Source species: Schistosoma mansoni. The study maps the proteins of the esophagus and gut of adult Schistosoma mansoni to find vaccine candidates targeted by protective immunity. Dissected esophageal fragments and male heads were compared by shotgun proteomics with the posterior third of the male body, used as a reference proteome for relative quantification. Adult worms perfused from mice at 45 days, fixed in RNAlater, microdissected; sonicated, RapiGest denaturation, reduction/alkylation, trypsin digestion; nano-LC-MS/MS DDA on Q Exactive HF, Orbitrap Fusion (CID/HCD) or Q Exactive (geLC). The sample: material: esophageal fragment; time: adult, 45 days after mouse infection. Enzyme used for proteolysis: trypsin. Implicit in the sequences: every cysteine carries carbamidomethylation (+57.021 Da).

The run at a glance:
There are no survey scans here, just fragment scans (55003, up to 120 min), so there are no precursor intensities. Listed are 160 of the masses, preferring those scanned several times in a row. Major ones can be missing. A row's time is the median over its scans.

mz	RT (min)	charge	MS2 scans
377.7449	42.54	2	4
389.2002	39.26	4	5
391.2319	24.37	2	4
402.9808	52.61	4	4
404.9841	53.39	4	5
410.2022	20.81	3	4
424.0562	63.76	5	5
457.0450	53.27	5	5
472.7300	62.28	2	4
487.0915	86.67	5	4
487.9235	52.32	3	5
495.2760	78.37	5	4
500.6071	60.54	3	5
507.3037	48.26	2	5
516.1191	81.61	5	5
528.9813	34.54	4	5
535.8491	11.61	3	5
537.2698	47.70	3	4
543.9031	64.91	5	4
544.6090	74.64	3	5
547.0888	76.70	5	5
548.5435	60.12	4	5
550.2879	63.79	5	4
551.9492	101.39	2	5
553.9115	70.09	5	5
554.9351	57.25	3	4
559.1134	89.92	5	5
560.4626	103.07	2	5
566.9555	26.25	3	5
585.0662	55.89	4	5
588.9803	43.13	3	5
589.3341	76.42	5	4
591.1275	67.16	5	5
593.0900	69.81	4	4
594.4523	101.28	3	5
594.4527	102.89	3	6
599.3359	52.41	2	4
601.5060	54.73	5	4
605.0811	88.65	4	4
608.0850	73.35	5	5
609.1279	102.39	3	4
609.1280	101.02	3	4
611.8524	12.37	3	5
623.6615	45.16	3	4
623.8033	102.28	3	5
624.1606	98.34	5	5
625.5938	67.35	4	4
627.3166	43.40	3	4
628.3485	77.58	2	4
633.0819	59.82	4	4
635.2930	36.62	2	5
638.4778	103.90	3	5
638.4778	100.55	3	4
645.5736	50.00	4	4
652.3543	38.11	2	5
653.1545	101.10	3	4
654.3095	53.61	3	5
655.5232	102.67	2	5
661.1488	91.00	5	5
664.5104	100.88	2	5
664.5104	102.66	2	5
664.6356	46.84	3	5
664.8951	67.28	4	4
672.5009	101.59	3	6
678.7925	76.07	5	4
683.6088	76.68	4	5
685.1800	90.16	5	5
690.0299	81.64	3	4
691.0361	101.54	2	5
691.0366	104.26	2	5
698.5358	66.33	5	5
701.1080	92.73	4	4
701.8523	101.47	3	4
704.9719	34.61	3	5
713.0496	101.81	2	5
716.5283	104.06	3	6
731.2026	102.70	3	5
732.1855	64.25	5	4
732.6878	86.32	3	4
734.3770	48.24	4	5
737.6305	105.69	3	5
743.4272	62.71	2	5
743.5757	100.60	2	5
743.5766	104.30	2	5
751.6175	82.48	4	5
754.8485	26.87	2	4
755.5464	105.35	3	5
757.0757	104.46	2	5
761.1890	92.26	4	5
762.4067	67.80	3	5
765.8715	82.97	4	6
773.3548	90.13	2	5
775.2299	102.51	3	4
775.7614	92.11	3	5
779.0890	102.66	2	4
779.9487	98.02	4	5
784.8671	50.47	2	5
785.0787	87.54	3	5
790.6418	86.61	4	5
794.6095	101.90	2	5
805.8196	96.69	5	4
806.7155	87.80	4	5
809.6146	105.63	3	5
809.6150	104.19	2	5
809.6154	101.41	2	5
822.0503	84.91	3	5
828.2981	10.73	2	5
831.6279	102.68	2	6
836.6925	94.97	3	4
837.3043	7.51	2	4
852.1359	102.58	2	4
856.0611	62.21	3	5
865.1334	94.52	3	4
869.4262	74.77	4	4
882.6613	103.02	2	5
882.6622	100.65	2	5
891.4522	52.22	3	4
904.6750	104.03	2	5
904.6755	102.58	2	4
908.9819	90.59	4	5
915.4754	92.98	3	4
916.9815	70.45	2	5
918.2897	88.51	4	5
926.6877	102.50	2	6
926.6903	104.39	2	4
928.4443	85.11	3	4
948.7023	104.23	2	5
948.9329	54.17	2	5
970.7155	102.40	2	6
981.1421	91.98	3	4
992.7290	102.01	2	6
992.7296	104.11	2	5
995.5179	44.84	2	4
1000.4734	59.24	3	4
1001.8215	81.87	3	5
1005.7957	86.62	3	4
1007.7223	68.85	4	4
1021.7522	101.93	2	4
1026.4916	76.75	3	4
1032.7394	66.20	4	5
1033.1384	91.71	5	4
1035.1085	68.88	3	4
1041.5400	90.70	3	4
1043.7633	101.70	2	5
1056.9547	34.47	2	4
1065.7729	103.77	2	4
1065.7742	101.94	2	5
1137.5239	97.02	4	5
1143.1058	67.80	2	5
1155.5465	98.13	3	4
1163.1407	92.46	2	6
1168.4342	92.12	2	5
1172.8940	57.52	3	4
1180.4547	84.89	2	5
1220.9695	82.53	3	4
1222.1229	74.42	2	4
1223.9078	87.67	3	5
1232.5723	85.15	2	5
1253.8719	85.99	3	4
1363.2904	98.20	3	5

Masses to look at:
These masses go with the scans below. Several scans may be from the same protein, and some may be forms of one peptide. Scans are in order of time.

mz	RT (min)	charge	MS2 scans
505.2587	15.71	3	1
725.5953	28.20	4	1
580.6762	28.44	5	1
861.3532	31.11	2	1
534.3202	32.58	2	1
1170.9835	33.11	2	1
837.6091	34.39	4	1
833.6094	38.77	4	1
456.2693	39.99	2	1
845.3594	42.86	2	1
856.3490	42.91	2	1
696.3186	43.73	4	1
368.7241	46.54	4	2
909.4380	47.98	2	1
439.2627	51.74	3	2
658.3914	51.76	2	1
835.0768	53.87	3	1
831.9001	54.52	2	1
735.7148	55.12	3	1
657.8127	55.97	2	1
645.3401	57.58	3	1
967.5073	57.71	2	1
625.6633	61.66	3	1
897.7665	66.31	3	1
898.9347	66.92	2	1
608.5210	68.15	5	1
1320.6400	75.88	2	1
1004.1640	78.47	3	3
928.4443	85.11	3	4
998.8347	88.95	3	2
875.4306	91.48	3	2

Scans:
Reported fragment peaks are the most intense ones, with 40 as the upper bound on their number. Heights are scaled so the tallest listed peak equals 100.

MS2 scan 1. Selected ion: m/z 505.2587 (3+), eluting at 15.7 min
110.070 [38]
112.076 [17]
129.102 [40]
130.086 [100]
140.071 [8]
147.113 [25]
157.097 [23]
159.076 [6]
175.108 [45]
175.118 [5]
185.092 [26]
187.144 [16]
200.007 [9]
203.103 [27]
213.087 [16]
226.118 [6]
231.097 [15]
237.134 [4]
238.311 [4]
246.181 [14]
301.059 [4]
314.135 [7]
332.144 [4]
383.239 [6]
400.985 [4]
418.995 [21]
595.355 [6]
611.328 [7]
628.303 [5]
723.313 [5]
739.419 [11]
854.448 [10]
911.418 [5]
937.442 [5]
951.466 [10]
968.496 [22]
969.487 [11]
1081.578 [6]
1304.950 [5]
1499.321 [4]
Interpretation: TTETLNDKNNHVK
Match probability: 99%
Fragment annotation: y1 +K at 147.113, y2 +V at 246.181, y3 +H at 383.239, y5 +NN at 611.328, y6 +K at 739.419, y7 +D at 854.448, y8 +N at 968.496, y9 +L at 1081.578, b2 +TT at 203.103, b3 +E at 332.144, y1-H2O at 129.102, y1-NH3 at 130.086, y8-NH3 at 951.466, b2-H2O at 185.092, b3-H2O at 314.135, a2 at 175.108, internal TE-H2O at 213.087, internal TE at 231.097, internal HV at 237.134, imm(H) at 110.070

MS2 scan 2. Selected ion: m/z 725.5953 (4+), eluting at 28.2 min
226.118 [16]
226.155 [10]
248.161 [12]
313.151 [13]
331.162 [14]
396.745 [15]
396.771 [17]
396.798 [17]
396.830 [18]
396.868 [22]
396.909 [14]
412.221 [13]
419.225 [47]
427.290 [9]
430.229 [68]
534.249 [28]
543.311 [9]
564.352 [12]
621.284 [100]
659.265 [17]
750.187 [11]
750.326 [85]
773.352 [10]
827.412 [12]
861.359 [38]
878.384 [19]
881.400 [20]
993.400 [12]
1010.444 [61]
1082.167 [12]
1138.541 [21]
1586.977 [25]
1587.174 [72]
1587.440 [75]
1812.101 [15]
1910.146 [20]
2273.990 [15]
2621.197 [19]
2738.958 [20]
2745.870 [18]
Interpretation: SDKVITIVHSNPKDEENDQESDGNTK
Match probability: 90%
Fragment annotation: y2 +TK at 248.161, y4 +GN at 419.225, y5 +D at 534.249, y6 +S at 621.284, y7 +E at 750.326, y8 +Q at 878.384, b3 +SDK at 331.162, b4 +V at 430.229, b5 +I at 543.311, y8-NH3 at 861.359, b3-H2O at 313.151, b4-H2O at 412.221, internal PK at 226.155, internal VITI at 427.290

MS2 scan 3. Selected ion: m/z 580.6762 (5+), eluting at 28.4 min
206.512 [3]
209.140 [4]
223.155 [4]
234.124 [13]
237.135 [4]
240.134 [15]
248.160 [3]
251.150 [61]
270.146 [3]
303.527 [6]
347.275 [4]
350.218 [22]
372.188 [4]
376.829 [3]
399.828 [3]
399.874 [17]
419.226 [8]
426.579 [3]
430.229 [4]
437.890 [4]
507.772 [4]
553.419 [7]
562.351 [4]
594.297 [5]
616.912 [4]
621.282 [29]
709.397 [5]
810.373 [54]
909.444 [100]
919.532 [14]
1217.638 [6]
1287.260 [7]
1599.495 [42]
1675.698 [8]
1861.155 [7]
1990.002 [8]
Same neutral mass as scan 2, in a different charge state and at about the same time. The peaks in common include scan 2's b4, y2, y4 and y6.
Interpretation: SDKVITIVHSNPKDEENDQESDGNTK
Match probability: 60%
Fragment annotation: y2 +TK at 248.160, y4 +GN at 419.226, y6 +SD at 621.282, b4 at 430.229
Likely interfering peptide: LHVSEFQGSR [z=2] - b2 at 251.150, b3 at 350.218, y5 at 594.297, y7 at 810.373, y8 at 909.444

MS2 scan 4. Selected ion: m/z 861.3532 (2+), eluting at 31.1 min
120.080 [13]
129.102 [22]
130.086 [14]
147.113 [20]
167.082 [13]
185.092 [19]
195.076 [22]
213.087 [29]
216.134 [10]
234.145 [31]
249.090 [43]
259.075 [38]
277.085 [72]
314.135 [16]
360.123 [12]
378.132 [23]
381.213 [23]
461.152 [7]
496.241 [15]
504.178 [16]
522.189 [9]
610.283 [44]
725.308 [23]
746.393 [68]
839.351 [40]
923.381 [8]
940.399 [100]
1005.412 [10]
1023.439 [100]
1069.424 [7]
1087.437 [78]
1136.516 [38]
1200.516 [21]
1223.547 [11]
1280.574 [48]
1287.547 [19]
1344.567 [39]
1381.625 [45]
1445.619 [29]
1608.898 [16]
Interpretation: M(+15.99)ETGSIM(+15.99)TNDNDFSK
Match probability: 99%
Fragment annotation: y1 +K at 147.113, y2 +S at 234.145, y3 +F at 381.213, y4 +D at 496.241, y5 +N at 610.283, y6 +D at 725.308, y7 +N at 839.351, y8 +T at 940.399, y9 +M(+15.99) at 1087.437, y10 +I at 1200.516, y11 +S at 1287.547, y12 +G at 1344.567, y13 +T at 1445.619, b2 +M(+15.99)E at 277.085, b3 +T at 378.132, b5 +GS at 522.189, y1-H2O at 129.102, y1-NH3 at 130.086, y2-H2O at 216.134, y8-NH3 at 923.381, y9-CH4SO at 1023.439, y9-H2O at 1069.424, y10-CH4SO at 1136.516, y11-CH4SO at 1223.547, y12-CH4SO at 1280.574, y13-CH4SO at 1381.625, b2-CH4SO at 213.087, b2-H2O at 259.075, b3-CH4SO at 314.135, b3-H2O at 360.123, b5-H2O at 504.178, a2 at 249.090, imm(F) at 120.080

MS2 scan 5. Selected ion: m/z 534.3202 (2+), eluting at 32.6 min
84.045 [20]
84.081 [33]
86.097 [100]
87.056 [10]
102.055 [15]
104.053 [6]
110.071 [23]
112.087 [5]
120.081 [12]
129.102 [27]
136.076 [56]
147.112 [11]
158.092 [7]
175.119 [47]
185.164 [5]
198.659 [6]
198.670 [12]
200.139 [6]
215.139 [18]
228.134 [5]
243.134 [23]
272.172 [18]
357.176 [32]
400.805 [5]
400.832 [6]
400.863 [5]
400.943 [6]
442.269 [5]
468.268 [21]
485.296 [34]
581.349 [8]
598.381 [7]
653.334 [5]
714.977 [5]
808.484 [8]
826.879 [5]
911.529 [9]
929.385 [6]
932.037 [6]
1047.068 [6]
Interpretation: IENLLPGRR
Match probability: 99%
Fragment annotation: y1 +R at 175.119, y4 +PGR at 485.296, y5 +L at 598.381, b2 +IE at 243.134, b3 +N at 357.176, y1-NH3 at 158.092, y4-NH3 at 468.268, y5-NH3 at 581.349, y7-NH3 at 808.484, a2 at 215.139, internal NL-CO at 200.139, internal NL at 228.134, imm(E-H2O) at 84.045, imm(L/I) at 86.097, imm(N) at 87.056, imm(E) at 102.055, imm(R-NH3) at 112.087

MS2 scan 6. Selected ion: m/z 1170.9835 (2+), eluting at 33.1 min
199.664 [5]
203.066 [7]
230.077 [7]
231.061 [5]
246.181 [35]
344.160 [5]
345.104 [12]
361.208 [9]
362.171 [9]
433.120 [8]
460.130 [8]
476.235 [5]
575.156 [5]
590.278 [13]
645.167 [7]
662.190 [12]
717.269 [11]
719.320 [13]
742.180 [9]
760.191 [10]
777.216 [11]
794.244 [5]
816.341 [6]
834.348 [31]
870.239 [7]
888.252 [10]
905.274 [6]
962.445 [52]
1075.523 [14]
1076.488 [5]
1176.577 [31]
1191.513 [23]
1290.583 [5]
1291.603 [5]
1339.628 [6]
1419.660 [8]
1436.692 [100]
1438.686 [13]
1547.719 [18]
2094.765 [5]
Interpretation: SDDDNDDQPYTIKDENDDVK
Match probability: 99%
Fragment annotation: y2 +VK at 246.181, y3 +D at 361.208, y4 +D at 476.235, y5 +N at 590.278, y6 +E at 719.320, y7 +D at 834.348, y8 +K at 962.445, y9 +I at 1075.523, y10 +T at 1176.577, y11 +Y at 1339.628, y12 +P at 1436.692, b2 +SD at 203.066, b4 +DD at 433.120, b6 +ND at 662.190, b7 +D at 777.216, b8 +Q at 905.274, y7-H2O at 816.341, y12-NH3 at 1419.660, y13-NH3 at 1547.719, b6-NH3 at 645.167, b7-NH3 at 760.191, b8-NH3 at 888.252, internal DN at 230.077, internal DD at 231.061, internal PYT-H2O at 344.160, internal DDN at 345.104, internal PYT at 362.171, internal DDDN at 460.130

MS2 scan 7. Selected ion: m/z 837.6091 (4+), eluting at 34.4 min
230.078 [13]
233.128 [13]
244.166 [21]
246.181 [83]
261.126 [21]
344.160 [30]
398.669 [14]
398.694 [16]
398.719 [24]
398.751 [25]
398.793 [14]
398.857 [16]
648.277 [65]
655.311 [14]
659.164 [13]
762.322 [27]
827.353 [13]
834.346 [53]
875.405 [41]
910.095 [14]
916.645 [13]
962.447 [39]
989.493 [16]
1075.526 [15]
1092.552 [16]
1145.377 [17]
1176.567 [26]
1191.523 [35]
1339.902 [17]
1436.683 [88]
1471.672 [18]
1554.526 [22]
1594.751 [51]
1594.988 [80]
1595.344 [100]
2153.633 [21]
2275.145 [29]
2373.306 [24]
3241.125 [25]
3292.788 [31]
Relative to scan 6, the neutral mass is about 1006.45 Da heavier. Shared peaks include that scan's y2, y7, y8, y9, y10 and y12.
Interpretation: VEIM(+15.99)NEM(+15.99)KSDDDNDDQPYTIKDENDDVK
Match probability: 60%
Fragment annotation: y2 +VK at 246.181, y7 at 834.346, y8 +K at 962.447, y9 +I at 1075.526, y10 +T at 1176.567, y12 +PY at 1436.683

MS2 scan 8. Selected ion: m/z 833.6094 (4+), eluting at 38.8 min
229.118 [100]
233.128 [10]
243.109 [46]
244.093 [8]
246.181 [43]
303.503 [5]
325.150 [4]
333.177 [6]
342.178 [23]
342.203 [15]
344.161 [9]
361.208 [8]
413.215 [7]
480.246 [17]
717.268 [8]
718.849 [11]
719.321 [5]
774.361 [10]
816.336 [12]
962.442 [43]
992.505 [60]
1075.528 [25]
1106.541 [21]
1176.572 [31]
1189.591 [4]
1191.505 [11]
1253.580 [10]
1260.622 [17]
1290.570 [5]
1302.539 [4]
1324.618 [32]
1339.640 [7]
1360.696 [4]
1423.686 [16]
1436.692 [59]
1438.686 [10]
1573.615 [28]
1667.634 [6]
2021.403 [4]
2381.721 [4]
Compared with scan 6, the neutral mass is about 990.46 Da heavier. Recurring here: that scan's y2, y3, y6, y8, y9, y10, y11 and y12.
Interpretation: VEIMNEM(+15.99)KSDDDNDDQPYTIKDENDDVK
Match probability: 65%
Other candidates: VEIM(+15.99)NEMKSDDDNDDQPYTIKDENDDVK, probability 25%
Too few site-determining ions to place the modification firmly.
Fragment annotation for the leading candidate: y2 +VK at 246.181, y3 +D at 361.208, y6 +END at 719.321, y8 +KD at 962.442, y9 +I at 1075.528, y10 +T at 1176.572, y11 +Y at 1339.640, y12 +P at 1436.692, y12++ at 718.849, b2 +VE at 229.118, b3 +I at 342.203, y7-H2O at 816.336, y13-NH3++ at 774.361, internal NE at 244.093

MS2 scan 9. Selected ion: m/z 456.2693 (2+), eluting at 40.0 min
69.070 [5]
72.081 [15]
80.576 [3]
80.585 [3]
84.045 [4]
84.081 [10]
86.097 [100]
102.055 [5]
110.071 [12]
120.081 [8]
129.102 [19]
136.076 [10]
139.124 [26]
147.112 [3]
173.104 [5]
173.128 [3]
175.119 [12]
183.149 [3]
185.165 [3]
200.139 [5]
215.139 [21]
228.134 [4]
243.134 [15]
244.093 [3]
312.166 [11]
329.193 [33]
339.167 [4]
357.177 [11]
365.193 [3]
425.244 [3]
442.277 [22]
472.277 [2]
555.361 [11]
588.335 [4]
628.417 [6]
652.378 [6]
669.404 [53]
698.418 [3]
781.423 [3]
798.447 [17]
Against scan 5, the neutral mass is about 156.10 Da lighter. The peaks in common include scan 5's b2, b3 and y1. Moved by the same mass: scan 5's y4 to 329.193 (y3 here), y5 to 442.277 (y4 here).
Interpretation: IENLLPGR
Match probability: 99%
Fragment annotation: y1 +R at 175.119, y3 +PG at 329.193, y4 +L at 442.277, y5 +L at 555.361, y6 +N at 669.404, y7 +E at 798.447, b2 +IE at 243.134, b3 +N at 357.177, y3-NH3 at 312.166, y6-NH3 at 652.378, y7-NH3 at 781.423, b3-H2O at 339.167, a2 at 215.139, internal NL-CO at 200.139, internal NL at 228.134, internal EN at 244.093, imm(E-H2O) at 84.045, imm(L/I) at 86.097, imm(E) at 102.055

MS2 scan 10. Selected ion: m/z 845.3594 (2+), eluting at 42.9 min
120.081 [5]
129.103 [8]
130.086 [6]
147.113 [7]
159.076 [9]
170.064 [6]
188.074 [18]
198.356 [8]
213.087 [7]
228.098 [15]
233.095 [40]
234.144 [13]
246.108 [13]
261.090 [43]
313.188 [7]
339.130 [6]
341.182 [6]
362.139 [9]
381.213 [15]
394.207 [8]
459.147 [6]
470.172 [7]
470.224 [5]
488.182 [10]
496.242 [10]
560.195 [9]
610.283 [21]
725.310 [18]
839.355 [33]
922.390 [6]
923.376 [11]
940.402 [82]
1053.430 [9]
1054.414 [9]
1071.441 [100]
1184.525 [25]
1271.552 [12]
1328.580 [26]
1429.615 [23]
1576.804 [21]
Relative to scan 4, this peptide measures about 31.99 Da lighter. Recurring here: that scan's y1, y2, y3, y4, y5, y6, y7 and y8.
Interpretation: METGSIMTNDNDFSK
Match probability: 99%
Fragment annotation: y1 +K at 147.113, y2 +S at 234.144, y3 +F at 381.213, y4 +D at 496.242, y5 +N at 610.283, y6 +D at 725.310, y7 +N at 839.355, y8 +T at 940.402, y9 +M at 1071.441, y10 +I at 1184.525, y11 +S at 1271.552, y12 +G at 1328.580, y13 +T at 1429.615, b2 +ME at 261.090, b3 +T at 362.139, y1-H2O at 129.103, y1-NH3 at 130.086, y8-H2O at 922.390, y8-NH3 at 923.376, y9-H2O at 1053.430, y9-NH3 at 1054.414, b5-H2O at 488.182, a2 at 233.095, internal TG at 159.076, internal TGS-H2O at 228.098, internal TGS at 246.108, internal NDND at 459.147, imm(F) at 120.081

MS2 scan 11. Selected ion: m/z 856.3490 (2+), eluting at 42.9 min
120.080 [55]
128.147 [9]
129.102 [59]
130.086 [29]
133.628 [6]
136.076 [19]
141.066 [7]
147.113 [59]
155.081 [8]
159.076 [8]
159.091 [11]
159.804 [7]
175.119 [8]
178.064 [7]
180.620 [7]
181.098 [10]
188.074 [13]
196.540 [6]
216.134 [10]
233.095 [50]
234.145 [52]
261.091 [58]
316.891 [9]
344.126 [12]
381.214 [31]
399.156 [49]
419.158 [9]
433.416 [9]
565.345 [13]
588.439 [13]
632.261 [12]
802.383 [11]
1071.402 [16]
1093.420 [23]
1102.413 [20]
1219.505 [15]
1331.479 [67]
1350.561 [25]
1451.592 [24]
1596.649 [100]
Against scan 10, the neutral mass is about 21.98 Da heavier. Recurring here: that scan's b2, y1, y2 and y3. Shifted by that mass: scan 10's y5 to 632.261, y9 to 1093.420, y12 to 1350.561, y13 to 1451.592.
Interpretation: METGSIMTNDNDFSK and a sodium ion in place of a proton (+21.982 Da), position not fixed by the fragments
Match probability: 90%
Fragment annotation: y1 +K at 147.113, y2 +S at 234.145, y3 +F at 381.214, y5 +ND(+21.98) at 632.261, y9 at 1093.420, y12 +GSI at 1350.561, y13 +T at 1451.592, b2 +ME at 261.091, b4 +TG at 419.158, b12 at 1331.479, y1-H2O at 129.102, y1-NH3 at 130.086, y2-H2O at 216.134, b3-H2O at 344.126, a2 at 233.095, internal TG-H2O at 141.066, internal TG at 159.076, imm(F) at 120.080

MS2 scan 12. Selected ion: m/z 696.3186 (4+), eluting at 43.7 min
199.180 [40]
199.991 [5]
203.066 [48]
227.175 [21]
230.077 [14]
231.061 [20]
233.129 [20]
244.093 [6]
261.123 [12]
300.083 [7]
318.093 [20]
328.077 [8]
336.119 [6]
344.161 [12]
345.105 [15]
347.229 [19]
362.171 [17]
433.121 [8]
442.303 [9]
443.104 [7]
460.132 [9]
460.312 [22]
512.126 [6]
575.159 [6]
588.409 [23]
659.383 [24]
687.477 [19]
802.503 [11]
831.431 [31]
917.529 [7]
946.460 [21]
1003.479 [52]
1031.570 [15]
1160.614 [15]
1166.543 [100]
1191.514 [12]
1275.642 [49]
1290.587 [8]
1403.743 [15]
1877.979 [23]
Compared with scan 6, this peptide measures about 441.29 Da heavier. Shared peaks include that scan's b2 and b4. Moved by the same mass: scan 6's y2 to 687.477 (y6 here), y3 to 802.503 (y7 here), y4 to 917.529 (y8 here), y5 to 1031.570 (y9 here), y6 to 1160.614 (y10 here).
Interpretation: SDDDNDDQPYTIKDENDDVKLSIK
Match probability: 99%
Fragment annotation: y3 +SIK at 347.229, y4 +L at 460.312, y5 +K at 588.409, y6 +V at 687.477, y7 +D at 802.503, y8 +D at 917.529, y9 +N at 1031.570, y10 +E at 1160.614, y11 +D at 1275.642, y12 +K at 1403.743, y16 at 1877.979, y22++ at 1290.587, b2 +SD at 203.066, b3 +D at 318.093, b4 +D at 433.121, y4-H2O at 442.303, b3-H2O at 300.083, internal DN at 230.077, internal DD at 231.061, internal PY-CO at 233.129, internal DQ at 244.093, internal PY at 261.123, internal PYT-H2O at 344.161, internal DDN at 345.105, internal PYT at 362.171, internal DDDN at 460.132

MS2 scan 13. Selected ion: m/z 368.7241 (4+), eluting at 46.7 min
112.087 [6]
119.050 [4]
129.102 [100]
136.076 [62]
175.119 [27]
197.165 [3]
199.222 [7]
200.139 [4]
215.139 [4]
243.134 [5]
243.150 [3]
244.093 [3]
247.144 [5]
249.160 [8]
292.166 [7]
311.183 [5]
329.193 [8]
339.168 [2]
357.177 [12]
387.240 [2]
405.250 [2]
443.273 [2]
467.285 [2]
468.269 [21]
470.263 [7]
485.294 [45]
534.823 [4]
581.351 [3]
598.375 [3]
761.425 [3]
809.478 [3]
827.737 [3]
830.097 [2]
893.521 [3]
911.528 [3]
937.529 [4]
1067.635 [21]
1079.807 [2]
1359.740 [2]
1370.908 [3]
Against scan 5, the neutral mass is about 404.24 Da heavier. Recurring here: scan 5's y1, y4 and y5. Shifted by that mass: that scan's b3 to 761.425 (b6 here).
Interpretation: LYKIENLLPGRR
Match probability: 90%
Fragment annotation: y1 +R at 175.119, y4 +PGR at 485.294, y4++ at 243.150, y5 +L at 598.375, y9 at 1067.635, b3 +LYK at 405.250, b6 +IEN at 761.425, y4-H2O at 467.285, y4-NH3 at 468.269, y5-NH3 at 581.351, y8-NH3 at 937.529, b3-H2O at 387.240, a2 at 249.160, internal IE-CO at 215.139, internal IE at 243.134, internal EN at 244.093, internal YK at 292.166, internal PGR at 311.183, internal IEN-H2O at 339.168, internal IEN at 357.177, internal IENL at 470.263, imm(R-NH3) at 112.087, imm(Y) at 136.076

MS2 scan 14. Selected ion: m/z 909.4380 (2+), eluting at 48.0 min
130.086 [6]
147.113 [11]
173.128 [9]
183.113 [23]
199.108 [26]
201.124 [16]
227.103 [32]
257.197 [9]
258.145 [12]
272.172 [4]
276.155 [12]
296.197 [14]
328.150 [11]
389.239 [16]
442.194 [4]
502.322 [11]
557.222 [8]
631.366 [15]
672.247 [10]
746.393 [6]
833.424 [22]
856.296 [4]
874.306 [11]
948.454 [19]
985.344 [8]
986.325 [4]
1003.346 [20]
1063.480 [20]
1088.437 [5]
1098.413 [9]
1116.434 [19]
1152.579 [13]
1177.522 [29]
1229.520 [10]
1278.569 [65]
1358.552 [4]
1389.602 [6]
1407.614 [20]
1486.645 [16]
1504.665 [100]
Interpretation: VTIPETNDDSDEILEK
Match probability: 99%
Fragment annotation: y1 +K at 147.113, y2 +E at 276.155, y3 +L at 389.239, y4 +I at 502.322, y5 +E at 631.366, y6 +D at 746.393, y7 +S at 833.424, y8 +D at 948.454, y9 +D at 1063.480, y10 +N at 1177.522, y11 +T at 1278.569, y12 +E at 1407.614, y13 +P at 1504.665, b2 +VT at 201.124, y1-NH3 at 130.086, y2-H2O at 258.145, y12-H2O at 1389.602, y13-H2O at 1486.645, b2-H2O at 183.113, b3-H2O at 296.197, a2 at 173.128, internal PE-CO at 199.108, internal PE at 227.103, internal PET at 328.150, internal PETN at 442.194, internal PETND at 557.222, internal PETNDD at 672.247

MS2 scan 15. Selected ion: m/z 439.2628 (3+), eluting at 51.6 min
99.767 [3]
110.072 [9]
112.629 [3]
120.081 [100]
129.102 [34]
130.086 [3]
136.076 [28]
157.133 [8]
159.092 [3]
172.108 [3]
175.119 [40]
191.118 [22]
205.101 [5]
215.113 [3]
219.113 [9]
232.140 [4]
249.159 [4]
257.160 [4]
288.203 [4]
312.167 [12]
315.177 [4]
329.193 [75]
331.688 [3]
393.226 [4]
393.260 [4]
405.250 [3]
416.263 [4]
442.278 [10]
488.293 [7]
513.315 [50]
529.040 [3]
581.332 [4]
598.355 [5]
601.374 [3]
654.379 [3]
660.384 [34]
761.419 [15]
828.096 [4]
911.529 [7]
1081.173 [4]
Against scan 13, the neutral mass is about 156.10 Da lighter. Recurring here: scan 13's b3, b6 and y1. Moved by the same mass: that scan's y4 to 329.193 (y3 here), y5 to 442.278 (y4 here), y9 to 911.529 (y8 here).
Interpretation: LYKIENLLPGR
Match probability: 99%
Fragment annotation: y1 +R at 175.119, y2 +G at 232.140, y3 +P at 329.193, y4 +L at 442.278, y8 at 911.529, b3 +LYK at 405.250, b6 +IEN at 761.419, y2-NH3 at 215.113, y3-NH3 at 312.167, a2 at 249.159, imm(Y) at 136.076

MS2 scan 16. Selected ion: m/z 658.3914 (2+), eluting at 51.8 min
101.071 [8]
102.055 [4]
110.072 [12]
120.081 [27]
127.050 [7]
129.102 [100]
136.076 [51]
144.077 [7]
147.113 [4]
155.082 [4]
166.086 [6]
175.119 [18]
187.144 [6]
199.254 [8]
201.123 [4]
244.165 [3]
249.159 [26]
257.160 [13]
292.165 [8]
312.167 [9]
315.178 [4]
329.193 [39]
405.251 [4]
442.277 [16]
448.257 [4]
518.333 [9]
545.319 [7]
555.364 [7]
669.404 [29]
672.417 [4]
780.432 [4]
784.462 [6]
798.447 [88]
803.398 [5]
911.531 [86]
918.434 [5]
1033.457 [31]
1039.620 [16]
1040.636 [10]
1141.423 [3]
Same neutral mass as scan 15, at another charge and at about the same time. Recurring here: that scan's b3, y1, y3, y4 and y8.
Interpretation: LYKIENLLPGR
Match probability: 99%
Fragment annotation: y1 +R at 175.119, y3 +PG at 329.193, y4 +L at 442.277, y5 +L at 555.364, y6 +N at 669.404, y7 +E at 798.447, y8 +I at 911.531, y9 +K at 1039.620, b3 +LYK at 405.251, b4 +I at 518.333, y3-NH3 at 312.167, y7-H2O at 780.432, a2 at 249.159, internal PG at 155.082, internal YK at 292.165, imm(E) at 102.055, imm(Y) at 136.076

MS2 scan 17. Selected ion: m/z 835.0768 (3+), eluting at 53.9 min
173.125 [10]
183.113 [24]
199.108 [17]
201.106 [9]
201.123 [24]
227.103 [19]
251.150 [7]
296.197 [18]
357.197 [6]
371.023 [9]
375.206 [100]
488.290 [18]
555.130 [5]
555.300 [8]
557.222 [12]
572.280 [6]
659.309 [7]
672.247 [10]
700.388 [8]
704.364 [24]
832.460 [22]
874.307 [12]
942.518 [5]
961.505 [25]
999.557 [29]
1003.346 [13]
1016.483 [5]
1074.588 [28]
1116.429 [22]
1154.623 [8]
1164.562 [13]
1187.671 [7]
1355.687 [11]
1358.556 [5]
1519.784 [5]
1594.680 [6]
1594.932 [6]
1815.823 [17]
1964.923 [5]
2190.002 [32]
Relative to scan 14, the neutral mass is about 685.35 Da heavier. Recurring here: that scan's b2. Shifted by that mass: that scan's y1 to 832.460 (y7 here), y2 to 961.505 (y8 here), y3 to 1074.588 (y9 here), y4 to 1187.671 (y10 here), y13 to 2190.002 (y19 here).
Interpretation: VTIPETNDDSDEILEKSEIPMK
Match probability: 90%
Fragment annotation: y3 +PMK at 375.206, y4 +I at 488.290, y6 +SE at 704.364, y7 +K at 832.460, y8 +E at 961.505, y9 +L at 1074.588, y10 +I at 1187.671, y19 at 2190.002, b2 +VT at 201.123, y3-H2O at 357.197, b2-H2O at 183.113, b3-H2O at 296.197, internal PE-CO at 199.108, internal PE at 227.103, internal PETND at 557.222, internal PETNDD at 672.247

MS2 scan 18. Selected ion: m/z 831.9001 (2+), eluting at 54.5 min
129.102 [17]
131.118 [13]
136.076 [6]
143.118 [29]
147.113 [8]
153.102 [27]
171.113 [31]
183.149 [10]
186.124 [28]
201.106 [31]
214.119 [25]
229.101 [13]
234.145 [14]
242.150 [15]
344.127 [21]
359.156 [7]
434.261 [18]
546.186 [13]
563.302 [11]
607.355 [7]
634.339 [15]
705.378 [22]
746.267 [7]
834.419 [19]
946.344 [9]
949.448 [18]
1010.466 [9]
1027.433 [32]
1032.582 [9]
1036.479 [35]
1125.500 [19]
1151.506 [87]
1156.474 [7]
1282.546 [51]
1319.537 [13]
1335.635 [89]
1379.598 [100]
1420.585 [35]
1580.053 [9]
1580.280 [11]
Interpretation: GILPMDSDEAAESLSK
Match probability: 99%
Fragment annotation: y1 +K at 147.113, y2 +S at 234.145, y4 +SL at 434.261, y5 +E at 563.302, y6 +A at 634.339, y7 +A at 705.378, y8 +E at 834.419, y9 +D at 949.448, y10 +S at 1036.479, y11 +D at 1151.506, y12 +M at 1282.546, y13 +P at 1379.598, b2 +GI at 171.113, y1-H2O at 129.102, b2-H2O at 153.102, a2 at 143.118, internal PM-CO at 201.106, internal PM at 229.101, internal PMD at 344.127, internal AAES at 359.156, internal PMDSD at 546.186
Likely interfering peptide: NVIPLDCNEGIYVR [z=2] - b2 at 214.119, y5 at 607.355, y8 at 1010.466, y9 at 1125.500, y11 at 1335.635

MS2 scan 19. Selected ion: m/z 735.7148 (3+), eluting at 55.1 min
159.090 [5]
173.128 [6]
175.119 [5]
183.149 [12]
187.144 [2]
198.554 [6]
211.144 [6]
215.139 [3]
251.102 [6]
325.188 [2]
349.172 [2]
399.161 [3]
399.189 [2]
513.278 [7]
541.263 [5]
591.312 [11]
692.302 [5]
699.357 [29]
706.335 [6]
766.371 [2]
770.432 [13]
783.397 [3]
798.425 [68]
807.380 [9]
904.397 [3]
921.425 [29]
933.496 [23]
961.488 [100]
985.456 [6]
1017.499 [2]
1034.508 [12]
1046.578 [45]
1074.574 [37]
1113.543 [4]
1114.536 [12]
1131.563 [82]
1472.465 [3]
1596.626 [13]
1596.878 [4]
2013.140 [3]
Interpretation: DRLQWVYIPLNTDNKSDK
Match probability: 99%
Fragment annotation: y3 +SDK at 349.172, y5 +NK at 591.312, y6 +D at 706.335, y7 +T at 807.380, y8 +N at 921.425, y9 +L at 1034.508, y10 +P at 1131.563, b4 at 513.278, b5 +W at 699.357, b6 +V at 798.425, b7 +Y at 961.488, b8 +I at 1074.574, y8-NH3 at 904.397, y10-H2O at 1113.543, y10-NH3 at 1114.536, a6 at 770.432, a7 at 933.496, a8 at 1046.578, internal IP-CO at 183.149, internal IP at 211.144, internal PLN at 325.188, internal PLNTD at 541.263, imm(W) at 159.090

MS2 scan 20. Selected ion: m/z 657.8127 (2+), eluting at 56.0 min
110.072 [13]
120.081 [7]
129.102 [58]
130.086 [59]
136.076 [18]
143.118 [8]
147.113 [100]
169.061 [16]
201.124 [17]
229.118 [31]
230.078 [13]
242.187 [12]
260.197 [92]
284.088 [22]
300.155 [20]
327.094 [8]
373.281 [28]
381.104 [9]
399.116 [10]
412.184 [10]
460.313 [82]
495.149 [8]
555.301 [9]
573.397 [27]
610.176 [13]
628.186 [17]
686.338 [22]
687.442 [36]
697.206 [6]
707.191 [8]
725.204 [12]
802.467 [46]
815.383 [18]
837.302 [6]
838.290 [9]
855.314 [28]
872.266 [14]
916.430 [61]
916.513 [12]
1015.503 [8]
Interpretation: (-17.03)-QGDDNDNLSILK
Match probability: 99%
Fragment annotation: y1 +K at 147.113, y2 +L at 260.197, y3 +I at 373.281, y4 +S at 460.313, y5 +L at 573.397, y6 +N at 687.442, y7 +D at 802.467, y8 +N at 916.513, b2 +(-17.03)-QG at 169.061, b3 +D at 284.088, b4 +D at 399.116, b6 +ND at 628.186, b8 +NL at 855.314, y1-H2O at 129.102, y1-NH3 at 130.086, y2-H2O at 242.187, b4-H2O at 381.104, b5-H2O at 495.149, b6-H2O at 610.176, b7-NH3 at 725.204, b8-H2O at 837.302, b8-NH3 at 838.290, internal LS at 201.124, internal DN at 230.078

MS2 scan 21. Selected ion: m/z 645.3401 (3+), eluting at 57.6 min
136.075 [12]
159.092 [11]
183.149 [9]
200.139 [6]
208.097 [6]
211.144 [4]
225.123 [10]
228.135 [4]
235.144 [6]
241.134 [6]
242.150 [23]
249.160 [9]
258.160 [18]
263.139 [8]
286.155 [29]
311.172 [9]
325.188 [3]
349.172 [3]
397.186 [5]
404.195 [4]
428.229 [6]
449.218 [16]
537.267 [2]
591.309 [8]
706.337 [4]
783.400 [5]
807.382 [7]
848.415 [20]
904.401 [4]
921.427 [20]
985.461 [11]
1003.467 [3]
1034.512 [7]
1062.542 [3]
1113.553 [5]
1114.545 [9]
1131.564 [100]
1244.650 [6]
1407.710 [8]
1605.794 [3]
Compared with scan 19, this peptide measures about 271.12 Da lighter. The peaks in common include that scan's y3, y5, y6, y7, y8, y9 and y10. Shifted by that mass: scan 19's b4 to 242.150 (b2 here), b5 to 428.229 (b3 here).
Interpretation: LQWVYIPLNTDNKSDK
Match probability: 99%
Fragment annotation: y3 +SDK at 349.172, y5 +NK at 591.309, y6 +D at 706.337, y7 +T at 807.382, y7++ at 404.195, y8 +N at 921.427, y9 +L at 1034.512, y10 +P at 1131.564, y11 +I at 1244.650, y12 +Y at 1407.710, b2 +LQ at 242.150, b3 +W at 428.229, y8-NH3 at 904.401, y10-H2O at 1113.553, y10-NH3 at 1114.545, b2-NH3 at 225.123, internal IP-CO at 183.149, internal LN-CO at 200.139, internal IP at 211.144, internal LN at 228.135, internal VY-CO at 235.144, internal WV-CO at 258.160, internal VY at 263.139, internal WV at 286.155, internal PLN at 325.188, internal WVY at 449.218, imm(Y) at 136.075, imm(W) at 159.092

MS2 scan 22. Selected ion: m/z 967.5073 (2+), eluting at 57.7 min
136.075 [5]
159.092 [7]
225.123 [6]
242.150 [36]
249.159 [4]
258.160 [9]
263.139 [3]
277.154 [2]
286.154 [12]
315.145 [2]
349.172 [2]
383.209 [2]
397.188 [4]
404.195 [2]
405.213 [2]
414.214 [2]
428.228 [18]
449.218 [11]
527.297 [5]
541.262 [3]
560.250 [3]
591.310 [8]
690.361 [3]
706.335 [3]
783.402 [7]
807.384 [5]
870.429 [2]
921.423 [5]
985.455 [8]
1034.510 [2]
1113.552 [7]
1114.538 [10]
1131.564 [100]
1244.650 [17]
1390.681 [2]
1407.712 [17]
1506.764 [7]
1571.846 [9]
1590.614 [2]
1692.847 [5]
Same neutral mass as scan 21, in a different charge state and at about the same time. Shared peaks include that scan's y5, y6, y7, y8, y9, y10, y11 and y12.
Interpretation: LQWVYIPLNTDNKSDK
Match probability: 99%
Fragment annotation: y3 +SDK at 349.172, y5 +NK at 591.310, y6 +D at 706.335, y7 +T at 807.384, y8 +N at 921.423, y9 +L at 1034.510, y10 +P at 1131.564, y11 +I at 1244.650, y12 +Y at 1407.712, y14 +WV at 1692.847, b2 +LQ at 242.150, b3 +W at 428.228, b4 +V at 527.297, b5 +Y at 690.361, y10-H2O at 1113.552, y10-NH3 at 1114.538, y12-NH3 at 1390.681, b2-NH3 at 225.123, internal YI-CO at 249.159, internal WV-CO at 258.160, internal VY at 263.139, internal YI at 277.154, internal WV at 286.154, internal QW at 315.145, internal QWV at 414.214, internal WVY at 449.218, internal PLNTD at 541.262, imm(Y) at 136.075, imm(W) at 159.092

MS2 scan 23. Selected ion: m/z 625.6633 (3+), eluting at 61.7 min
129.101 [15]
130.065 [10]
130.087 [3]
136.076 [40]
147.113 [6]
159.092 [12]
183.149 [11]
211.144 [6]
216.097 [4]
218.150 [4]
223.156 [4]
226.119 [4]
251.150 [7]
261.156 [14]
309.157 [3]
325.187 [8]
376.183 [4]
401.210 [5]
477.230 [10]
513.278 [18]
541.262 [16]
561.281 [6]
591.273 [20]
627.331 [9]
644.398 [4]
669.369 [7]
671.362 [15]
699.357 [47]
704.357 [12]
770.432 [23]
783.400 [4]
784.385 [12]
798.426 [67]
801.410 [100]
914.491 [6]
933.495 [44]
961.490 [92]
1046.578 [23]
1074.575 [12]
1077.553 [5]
Compared with scan 19, the neutral mass is about 330.15 Da lighter. Shared peaks include that scan's b4, b5, b6, b7 and b8. Moved by the same mass: that scan's y5 to 261.156 (y2 here), y6 to 376.183 (y3 here), y7 to 477.230 (y4 here), y8 to 591.273 (y5 here), y9 to 704.357 (y6 here).
Interpretation: DRLQWVYIPLNTDNK
Match probability: 99%
Fragment annotation: y1 +K at 147.113, y2 +N at 261.156, y3 +D at 376.183, y4 +T at 477.230, y5 +N at 591.273, y6 +L at 704.357, y7 +P at 801.410, y7++ at 401.210, y8 +I at 914.491, y9 +Y at 1077.553, b4 at 513.278, b5 +W at 699.357, b6 +V at 798.426, b7 +Y at 961.490, b8 +I at 1074.575, y1-H2O at 129.101, y1-NH3 at 130.087, y7-H2O at 783.400, y7-NH3 at 784.385, a5 at 671.362, a6 at 770.432, a7 at 933.495, a8 at 1046.578, internal IP-CO at 183.149, internal IP at 211.144, internal NT at 216.097, internal PLN at 325.187, internal PLNTD at 541.262, imm(Y) at 136.076, imm(W) at 159.092

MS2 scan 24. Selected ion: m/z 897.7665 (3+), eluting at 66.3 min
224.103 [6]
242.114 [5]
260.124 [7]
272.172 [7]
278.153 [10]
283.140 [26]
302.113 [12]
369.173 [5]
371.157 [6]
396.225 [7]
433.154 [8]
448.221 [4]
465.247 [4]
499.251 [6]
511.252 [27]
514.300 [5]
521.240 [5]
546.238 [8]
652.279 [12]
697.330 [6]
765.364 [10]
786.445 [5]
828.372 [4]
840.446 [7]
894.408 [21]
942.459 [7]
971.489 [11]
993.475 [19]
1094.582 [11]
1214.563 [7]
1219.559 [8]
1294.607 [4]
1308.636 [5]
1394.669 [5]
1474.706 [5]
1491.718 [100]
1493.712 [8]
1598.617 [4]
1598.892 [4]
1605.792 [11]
Interpretation: TASPGQLDWMLPSGEKVEIMNEMK
Match probability: 90%
Fragment annotation: y2 +MK at 278.153, y4 +NE at 521.240, y5 +M at 652.279, y6 +I at 765.364, y7 +E at 894.408, y8 +V at 993.475, y12 at 1394.669, y13 +P at 1491.718, b3 +TAS at 260.124, y13-NH3 at 1474.706, b3-H2O at 242.114, internal PGQ at 283.140, internal DW at 302.113, internal PSGE at 371.157, internal PGQL at 396.225, internal DWM at 433.154, internal PSGEK at 499.251, internal PGQLD at 511.252, internal LDWM at 546.238, internal PGQLDW at 697.330

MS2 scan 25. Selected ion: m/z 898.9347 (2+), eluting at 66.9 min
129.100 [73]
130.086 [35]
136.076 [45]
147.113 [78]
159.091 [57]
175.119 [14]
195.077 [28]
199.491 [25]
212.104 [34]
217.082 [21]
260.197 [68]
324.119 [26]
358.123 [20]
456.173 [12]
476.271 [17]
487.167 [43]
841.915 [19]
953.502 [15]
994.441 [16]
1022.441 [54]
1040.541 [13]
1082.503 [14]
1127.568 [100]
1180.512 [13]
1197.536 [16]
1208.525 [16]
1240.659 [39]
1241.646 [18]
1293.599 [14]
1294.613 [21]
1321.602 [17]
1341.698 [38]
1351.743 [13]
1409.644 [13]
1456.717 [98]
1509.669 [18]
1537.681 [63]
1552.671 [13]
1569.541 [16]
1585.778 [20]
Interpretation: no reliable match

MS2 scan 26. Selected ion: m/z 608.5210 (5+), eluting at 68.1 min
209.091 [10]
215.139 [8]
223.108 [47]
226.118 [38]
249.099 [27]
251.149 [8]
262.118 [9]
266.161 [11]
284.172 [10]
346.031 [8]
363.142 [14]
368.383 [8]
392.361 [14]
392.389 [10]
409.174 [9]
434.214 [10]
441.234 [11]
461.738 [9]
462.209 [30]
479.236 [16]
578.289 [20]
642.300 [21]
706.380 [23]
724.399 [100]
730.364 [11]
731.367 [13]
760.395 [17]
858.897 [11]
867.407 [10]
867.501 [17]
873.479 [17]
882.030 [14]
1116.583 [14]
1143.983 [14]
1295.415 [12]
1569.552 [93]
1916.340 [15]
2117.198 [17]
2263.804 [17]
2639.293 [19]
Interpretation: QHGGVYACFIRPSILELMNKPTELHK
Match probability: 60%
Fragment annotation: y2 +HK at 284.172, y6 at 724.399, b5 at 479.236, b6 +Y at 642.300, y2-H2O at 266.161, y6-H2O at 706.380, b2-NH3 at 249.099, b4-NH3 at 363.142, b5-NH3 at 462.209, prec++++ at 760.395, internal PTEL at 441.234, internal PTELH at 578.289

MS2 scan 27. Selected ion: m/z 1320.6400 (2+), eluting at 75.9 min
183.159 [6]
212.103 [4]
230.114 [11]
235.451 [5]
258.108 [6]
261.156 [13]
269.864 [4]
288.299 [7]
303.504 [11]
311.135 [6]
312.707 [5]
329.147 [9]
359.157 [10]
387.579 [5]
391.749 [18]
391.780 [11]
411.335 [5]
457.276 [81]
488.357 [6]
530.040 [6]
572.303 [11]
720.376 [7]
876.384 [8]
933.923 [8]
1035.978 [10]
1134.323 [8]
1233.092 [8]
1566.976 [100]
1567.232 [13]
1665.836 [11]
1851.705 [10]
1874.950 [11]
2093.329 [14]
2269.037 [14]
Interpretation: TQEAQSGPLWYAM(+15.99)ESLIFDPVNK
Match probability: 60%
Fragment annotation: y2 +NK at 261.156, y4 +PV at 457.276, y5 +D at 572.303, b2 +TQ at 230.114, b3 +E at 359.157, b2-H2O at 212.103, internal QEA-H2O at 311.135, internal QEA at 329.147

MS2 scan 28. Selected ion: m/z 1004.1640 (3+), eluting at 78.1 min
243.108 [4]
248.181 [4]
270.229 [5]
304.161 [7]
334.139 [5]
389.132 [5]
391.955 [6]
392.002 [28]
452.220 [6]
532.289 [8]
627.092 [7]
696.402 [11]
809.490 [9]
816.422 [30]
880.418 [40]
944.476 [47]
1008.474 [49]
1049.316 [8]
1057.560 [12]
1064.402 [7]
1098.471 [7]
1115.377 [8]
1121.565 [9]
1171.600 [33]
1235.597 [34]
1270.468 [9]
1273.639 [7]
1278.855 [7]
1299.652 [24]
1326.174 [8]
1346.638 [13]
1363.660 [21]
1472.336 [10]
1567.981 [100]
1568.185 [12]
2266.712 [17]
Interpretation: VKNSPGIIGEFMCTIQNIQTTM(+15.99)NIER
Match probability: 90%
Fragment annotation: y2 +ER at 304.161, y7 at 880.418, y8 +Q at 1008.474, y9 +I at 1121.565, y10 +N at 1235.597, y11 +Q at 1363.660, b7 at 696.402, b8 +I at 809.490, y7-CH4SO at 816.422, y8-CH4SO at 944.476, y9-CH4SO at 1057.560, y10-CH4SO at 1171.600, y11-NH3 at 1346.638, internal GEF at 334.139

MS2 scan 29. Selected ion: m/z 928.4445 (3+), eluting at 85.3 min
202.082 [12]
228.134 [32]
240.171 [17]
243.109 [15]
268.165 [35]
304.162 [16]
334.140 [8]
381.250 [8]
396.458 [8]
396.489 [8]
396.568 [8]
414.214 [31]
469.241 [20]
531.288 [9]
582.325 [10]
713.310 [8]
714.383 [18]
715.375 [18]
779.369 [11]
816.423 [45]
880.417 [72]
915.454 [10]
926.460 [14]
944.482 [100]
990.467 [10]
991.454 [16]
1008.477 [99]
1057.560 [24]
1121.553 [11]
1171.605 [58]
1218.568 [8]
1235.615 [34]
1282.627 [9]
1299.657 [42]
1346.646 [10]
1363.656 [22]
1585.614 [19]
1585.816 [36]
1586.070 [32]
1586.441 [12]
Relative to scan 28, the neutral mass is about 227.16 Da lighter. Shared peaks include that scan's y2, y7, y8, y9, y10 and y11. Shifted by that mass: scan 28's b7 to 469.241 (b5 here), b8 to 582.325 (b6 here).
Interpretation: NSPGIIGEFMCTIQNIQTTM(+15.99)NIER
Match probability: 99%
Fragment annotation: y2 +ER at 304.162, y4 +NI at 531.288, y6 +TM(+15.99) at 779.369, y7 +T at 880.417, y8 +Q at 1008.477, y9 +I at 1121.553, y10 +N at 1235.615, y11 +Q at 1363.656, b2 +NS at 202.082, b5 +PGI at 469.241, b6 +I at 582.325, b9 +GEF at 915.454, y6-CH4SO at 715.375, y7-CH4SO at 816.423, y8-CH4SO at 944.482, y8-H2O at 990.467, y8-NH3 at 991.454, y9-CH4SO at 1057.560, y10-CH4SO at 1171.605, y10-NH3 at 1218.568, y11-CH4SO at 1299.657, y11-NH3 at 1346.646, y22-H2O++ at 1282.627, internal PGI at 268.165, internal GEF at 334.140, internal PGII at 381.250

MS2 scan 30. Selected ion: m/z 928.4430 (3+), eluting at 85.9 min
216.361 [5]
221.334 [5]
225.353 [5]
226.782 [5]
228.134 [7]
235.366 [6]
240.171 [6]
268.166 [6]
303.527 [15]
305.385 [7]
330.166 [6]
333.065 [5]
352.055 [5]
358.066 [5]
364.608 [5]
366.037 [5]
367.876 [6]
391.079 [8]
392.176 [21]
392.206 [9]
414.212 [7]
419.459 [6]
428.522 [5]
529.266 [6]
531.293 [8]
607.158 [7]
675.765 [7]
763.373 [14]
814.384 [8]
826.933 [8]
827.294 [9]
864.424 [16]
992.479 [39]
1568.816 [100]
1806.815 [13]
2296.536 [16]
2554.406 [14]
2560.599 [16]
Interpretation: NSPGIIGEFM(+15.99)CTIQNIQTTMNIER
Match probability: 60%
Fragment annotation: y4 at 531.293, y6 +TM at 763.373, y7 +T at 864.424, y8 +Q at 992.479

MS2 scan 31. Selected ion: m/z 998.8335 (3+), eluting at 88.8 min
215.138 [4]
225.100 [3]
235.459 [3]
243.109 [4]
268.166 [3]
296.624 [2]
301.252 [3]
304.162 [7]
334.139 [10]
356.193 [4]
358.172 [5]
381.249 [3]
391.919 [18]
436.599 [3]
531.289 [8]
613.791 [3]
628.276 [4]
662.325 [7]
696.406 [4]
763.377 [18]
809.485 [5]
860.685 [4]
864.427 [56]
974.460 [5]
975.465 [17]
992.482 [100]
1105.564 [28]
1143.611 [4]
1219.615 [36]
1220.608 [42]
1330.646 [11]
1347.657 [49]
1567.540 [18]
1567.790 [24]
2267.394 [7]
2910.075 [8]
Against scan 28, the neutral mass is about 15.99 Da lighter. Recurring here: that scan's b7, b8 and y2. Shifted by that mass: that scan's y7 to 864.427, y8 to 992.482, y9 to 1105.564, y10 to 1219.615, y11 to 1347.657.
Interpretation: VKNSPGIIGEFMCTIQNIQTTMNIER
Match probability: 90%
Fragment annotation: y2 +ER at 304.162, y4 +NI at 531.289, y5 +M at 662.325, y6 +T at 763.377, y7 +T at 864.427, y8 +Q at 992.482, y9 +I at 1105.564, y10 +N at 1219.615, y11 +Q at 1347.657, b7 at 696.406, b8 +I at 809.485, y8-H2O at 974.460, y8-NH3 at 975.465, y11-NH3 at 1330.646, internal TI at 215.138, internal QN at 243.109, internal PGI at 268.166, internal GEF at 334.139, internal IQN at 356.193, internal PGII at 381.249

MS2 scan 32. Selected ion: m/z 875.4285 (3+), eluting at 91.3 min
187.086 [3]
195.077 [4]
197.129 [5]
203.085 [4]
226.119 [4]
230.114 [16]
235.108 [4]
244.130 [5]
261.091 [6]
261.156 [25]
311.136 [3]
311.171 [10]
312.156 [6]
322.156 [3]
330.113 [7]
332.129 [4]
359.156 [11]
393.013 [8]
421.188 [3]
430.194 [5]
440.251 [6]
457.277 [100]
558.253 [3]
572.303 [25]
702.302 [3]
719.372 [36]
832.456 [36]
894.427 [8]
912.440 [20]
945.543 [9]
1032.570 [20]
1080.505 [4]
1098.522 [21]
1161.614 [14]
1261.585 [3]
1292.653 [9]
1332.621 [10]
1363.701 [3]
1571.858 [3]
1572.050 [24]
Interpretation: TQEAQSGPLWYAMESLIFDPVNK
Match probability: 99%
Fragment annotation: y2 +NK at 261.156, y4 +PV at 457.277, y5 +D at 572.303, y6 +F at 719.372, y7 +I at 832.456, y8 +L at 945.543, y9 +S at 1032.570, y10 +E at 1161.614, y11 +M at 1292.653, y12 +A at 1363.701, b2 +TQ at 230.114, b3 +E at 359.156, b4 +A at 430.194, b5 +Q at 558.253, b7 +SG at 702.302, b9 +PL at 912.440, b10 +W at 1098.522, b11 +Y at 1261.585, b12 +A at 1332.621, y2-NH3 at 244.130, y4-NH3 at 440.251, b9-H2O at 894.427, b10-H2O at 1080.505, internal PV at 197.129, internal AM at 203.085, internal YA at 235.108, internal ME at 261.091, internal PVN at 311.171, internal DPV at 312.156, internal AME at 332.129, internal WYA at 421.188

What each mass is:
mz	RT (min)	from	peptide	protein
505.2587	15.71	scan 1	TTETLNDKNNHVK	200-kDa GPI-anchored surface glycoprotein (A0A3Q0KCT5)
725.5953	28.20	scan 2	SDKVITIVHSNPKDEENDQESDGNTK	200-kDa GPI-anchored surface glycoprotein (A0A3Q0KCT5)
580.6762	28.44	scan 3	SDKVITIVHSNPKDEENDQESDGNTK (uncertain)	200-kDa GPI-anchored surface glycoprotein (A0A3Q0KCT5), if the peptide is right
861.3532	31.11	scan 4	M(+15.99)ETGSIM(+15.99)TNDNDFSK	200-kDa GPI-anchored surface glycoprotein (A0A3Q0KCT5)
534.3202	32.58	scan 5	IENLLPGRR	200-kDa GPI-anchored surface glycoprotein (A0A3Q0KCT5)
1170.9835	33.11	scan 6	SDDDNDDQPYTIKDENDDVK	200-kDa GPI-anchored surface glycoprotein (A0A3Q0KCT5)
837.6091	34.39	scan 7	VEIM(+15.99)NEM(+15.99)KSDDDNDDQPYTIKDENDDVK (uncertain)	200-kDa GPI-anchored surface glycoprotein (A0A3Q0KCT5), if the peptide is right
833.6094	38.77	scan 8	VEIMNEM(+15.99)KSDDDNDDQPYTIKDENDDVK (site uncertain)	200-kDa GPI-anchored surface glycoprotein (A0A3Q0KCT5)
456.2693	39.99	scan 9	IENLLPGR	200-kDa GPI-anchored surface glycoprotein (A0A3Q0KCT5)
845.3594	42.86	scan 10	METGSIMTNDNDFSK	200-kDa GPI-anchored surface glycoprotein (A0A3Q0KCT5)
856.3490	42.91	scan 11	METGSIMTNDNDFSK with a sodium ion in place of a proton (+21.982 Da); the site is not settled	200-kDa GPI-anchored surface glycoprotein (A0A3Q0KCT5)
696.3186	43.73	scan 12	SDDDNDDQPYTIKDENDDVKLSIK	200-kDa GPI-anchored surface glycoprotein (A0A3Q0KCT5)
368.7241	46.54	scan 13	LYKIENLLPGRR	200-kDa GPI-anchored surface glycoprotein (A0A3Q0KCT5)
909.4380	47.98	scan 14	VTIPETNDDSDEILEK	200-kDa GPI-anchored surface glycoprotein (A0A3Q0KCT5)
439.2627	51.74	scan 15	LYKIENLLPGR	200-kDa GPI-anchored surface glycoprotein (A0A3Q0KCT5)
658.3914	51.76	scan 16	LYKIENLLPGR	200-kDa GPI-anchored surface glycoprotein (A0A3Q0KCT5)
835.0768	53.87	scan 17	VTIPETNDDSDEILEKSEIPMK	200-kDa GPI-anchored surface glycoprotein (A0A3Q0KCT5)
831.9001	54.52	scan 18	GILPMDSDEAAESLSK	200-kDa GPI-anchored surface glycoprotein (A0A3Q0KCT5)
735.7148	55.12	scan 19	DRLQWVYIPLNTDNKSDK	200-kDa GPI-anchored surface glycoprotein (A0A3Q0KCT5)
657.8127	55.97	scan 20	(-17.03)-QGDDNDNLSILK	200-kDa GPI-anchored surface glycoprotein (A0A3Q0KCT5)
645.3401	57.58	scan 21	LQWVYIPLNTDNKSDK	200-kDa GPI-anchored surface glycoprotein (A0A3Q0KCT5)
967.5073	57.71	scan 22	LQWVYIPLNTDNKSDK	200-kDa GPI-anchored surface glycoprotein (A0A3Q0KCT5)
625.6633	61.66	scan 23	DRLQWVYIPLNTDNK	200-kDa GPI-anchored surface glycoprotein (A0A3Q0KCT5)
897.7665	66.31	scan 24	TASPGQLDWMLPSGEKVEIMNEMK	200-kDa GPI-anchored surface glycoprotein (A0A3Q0KCT5)
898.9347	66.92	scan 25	unknown	-
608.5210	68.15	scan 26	QHGGVYACFIRPSILELMNKPTELHK (uncertain)	200-kDa GPI-anchored surface glycoprotein (A0A3Q0KCT5), if the peptide is right
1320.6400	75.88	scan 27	TQEAQSGPLWYAM(+15.99)ESLIFDPVNK (uncertain)	200-kDa GPI-anchored surface glycoprotein (A0A3Q0KCT5), if the peptide is right
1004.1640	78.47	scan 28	VKNSPGIIGEFMCTIQNIQTTM(+15.99)NIER	200-kDa GPI-anchored surface glycoprotein (A0A3Q0KCT5)
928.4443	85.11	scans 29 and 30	NSPGIIGEFMCTIQNIQTTM(+15.99)NIER	200-kDa GPI-anchored surface glycoprotein (A0A3Q0KCT5)
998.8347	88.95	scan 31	VKNSPGIIGEFMCTIQNIQTTMNIER	200-kDa GPI-anchored surface glycoprotein (A0A3Q0KCT5)
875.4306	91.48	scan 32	TQEAQSGPLWYAMESLIFDPVNK	200-kDa GPI-anchored surface glycoprotein (A0A3Q0KCT5)

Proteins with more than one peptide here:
- Scans 1, 2, 4, 5, 6, 8, 9, 10, 11, 12, 13, 14, 15, 16, 17, 18, 19, 20, 21, 22, 23, 24, 28, 29, 31 and 32: 21 peptides of 200-kDa GPI-anchored surface glycoprotein (A0A3Q0KCT5). These scans cover residues 1039-1063, 1144-1166, 1221-1268, 1381-1421, 1461-1501, 1582-1619 and 1626-1637 of its 1679 residues. Scans 3, 7, 26, 27 and 30 may belong here too.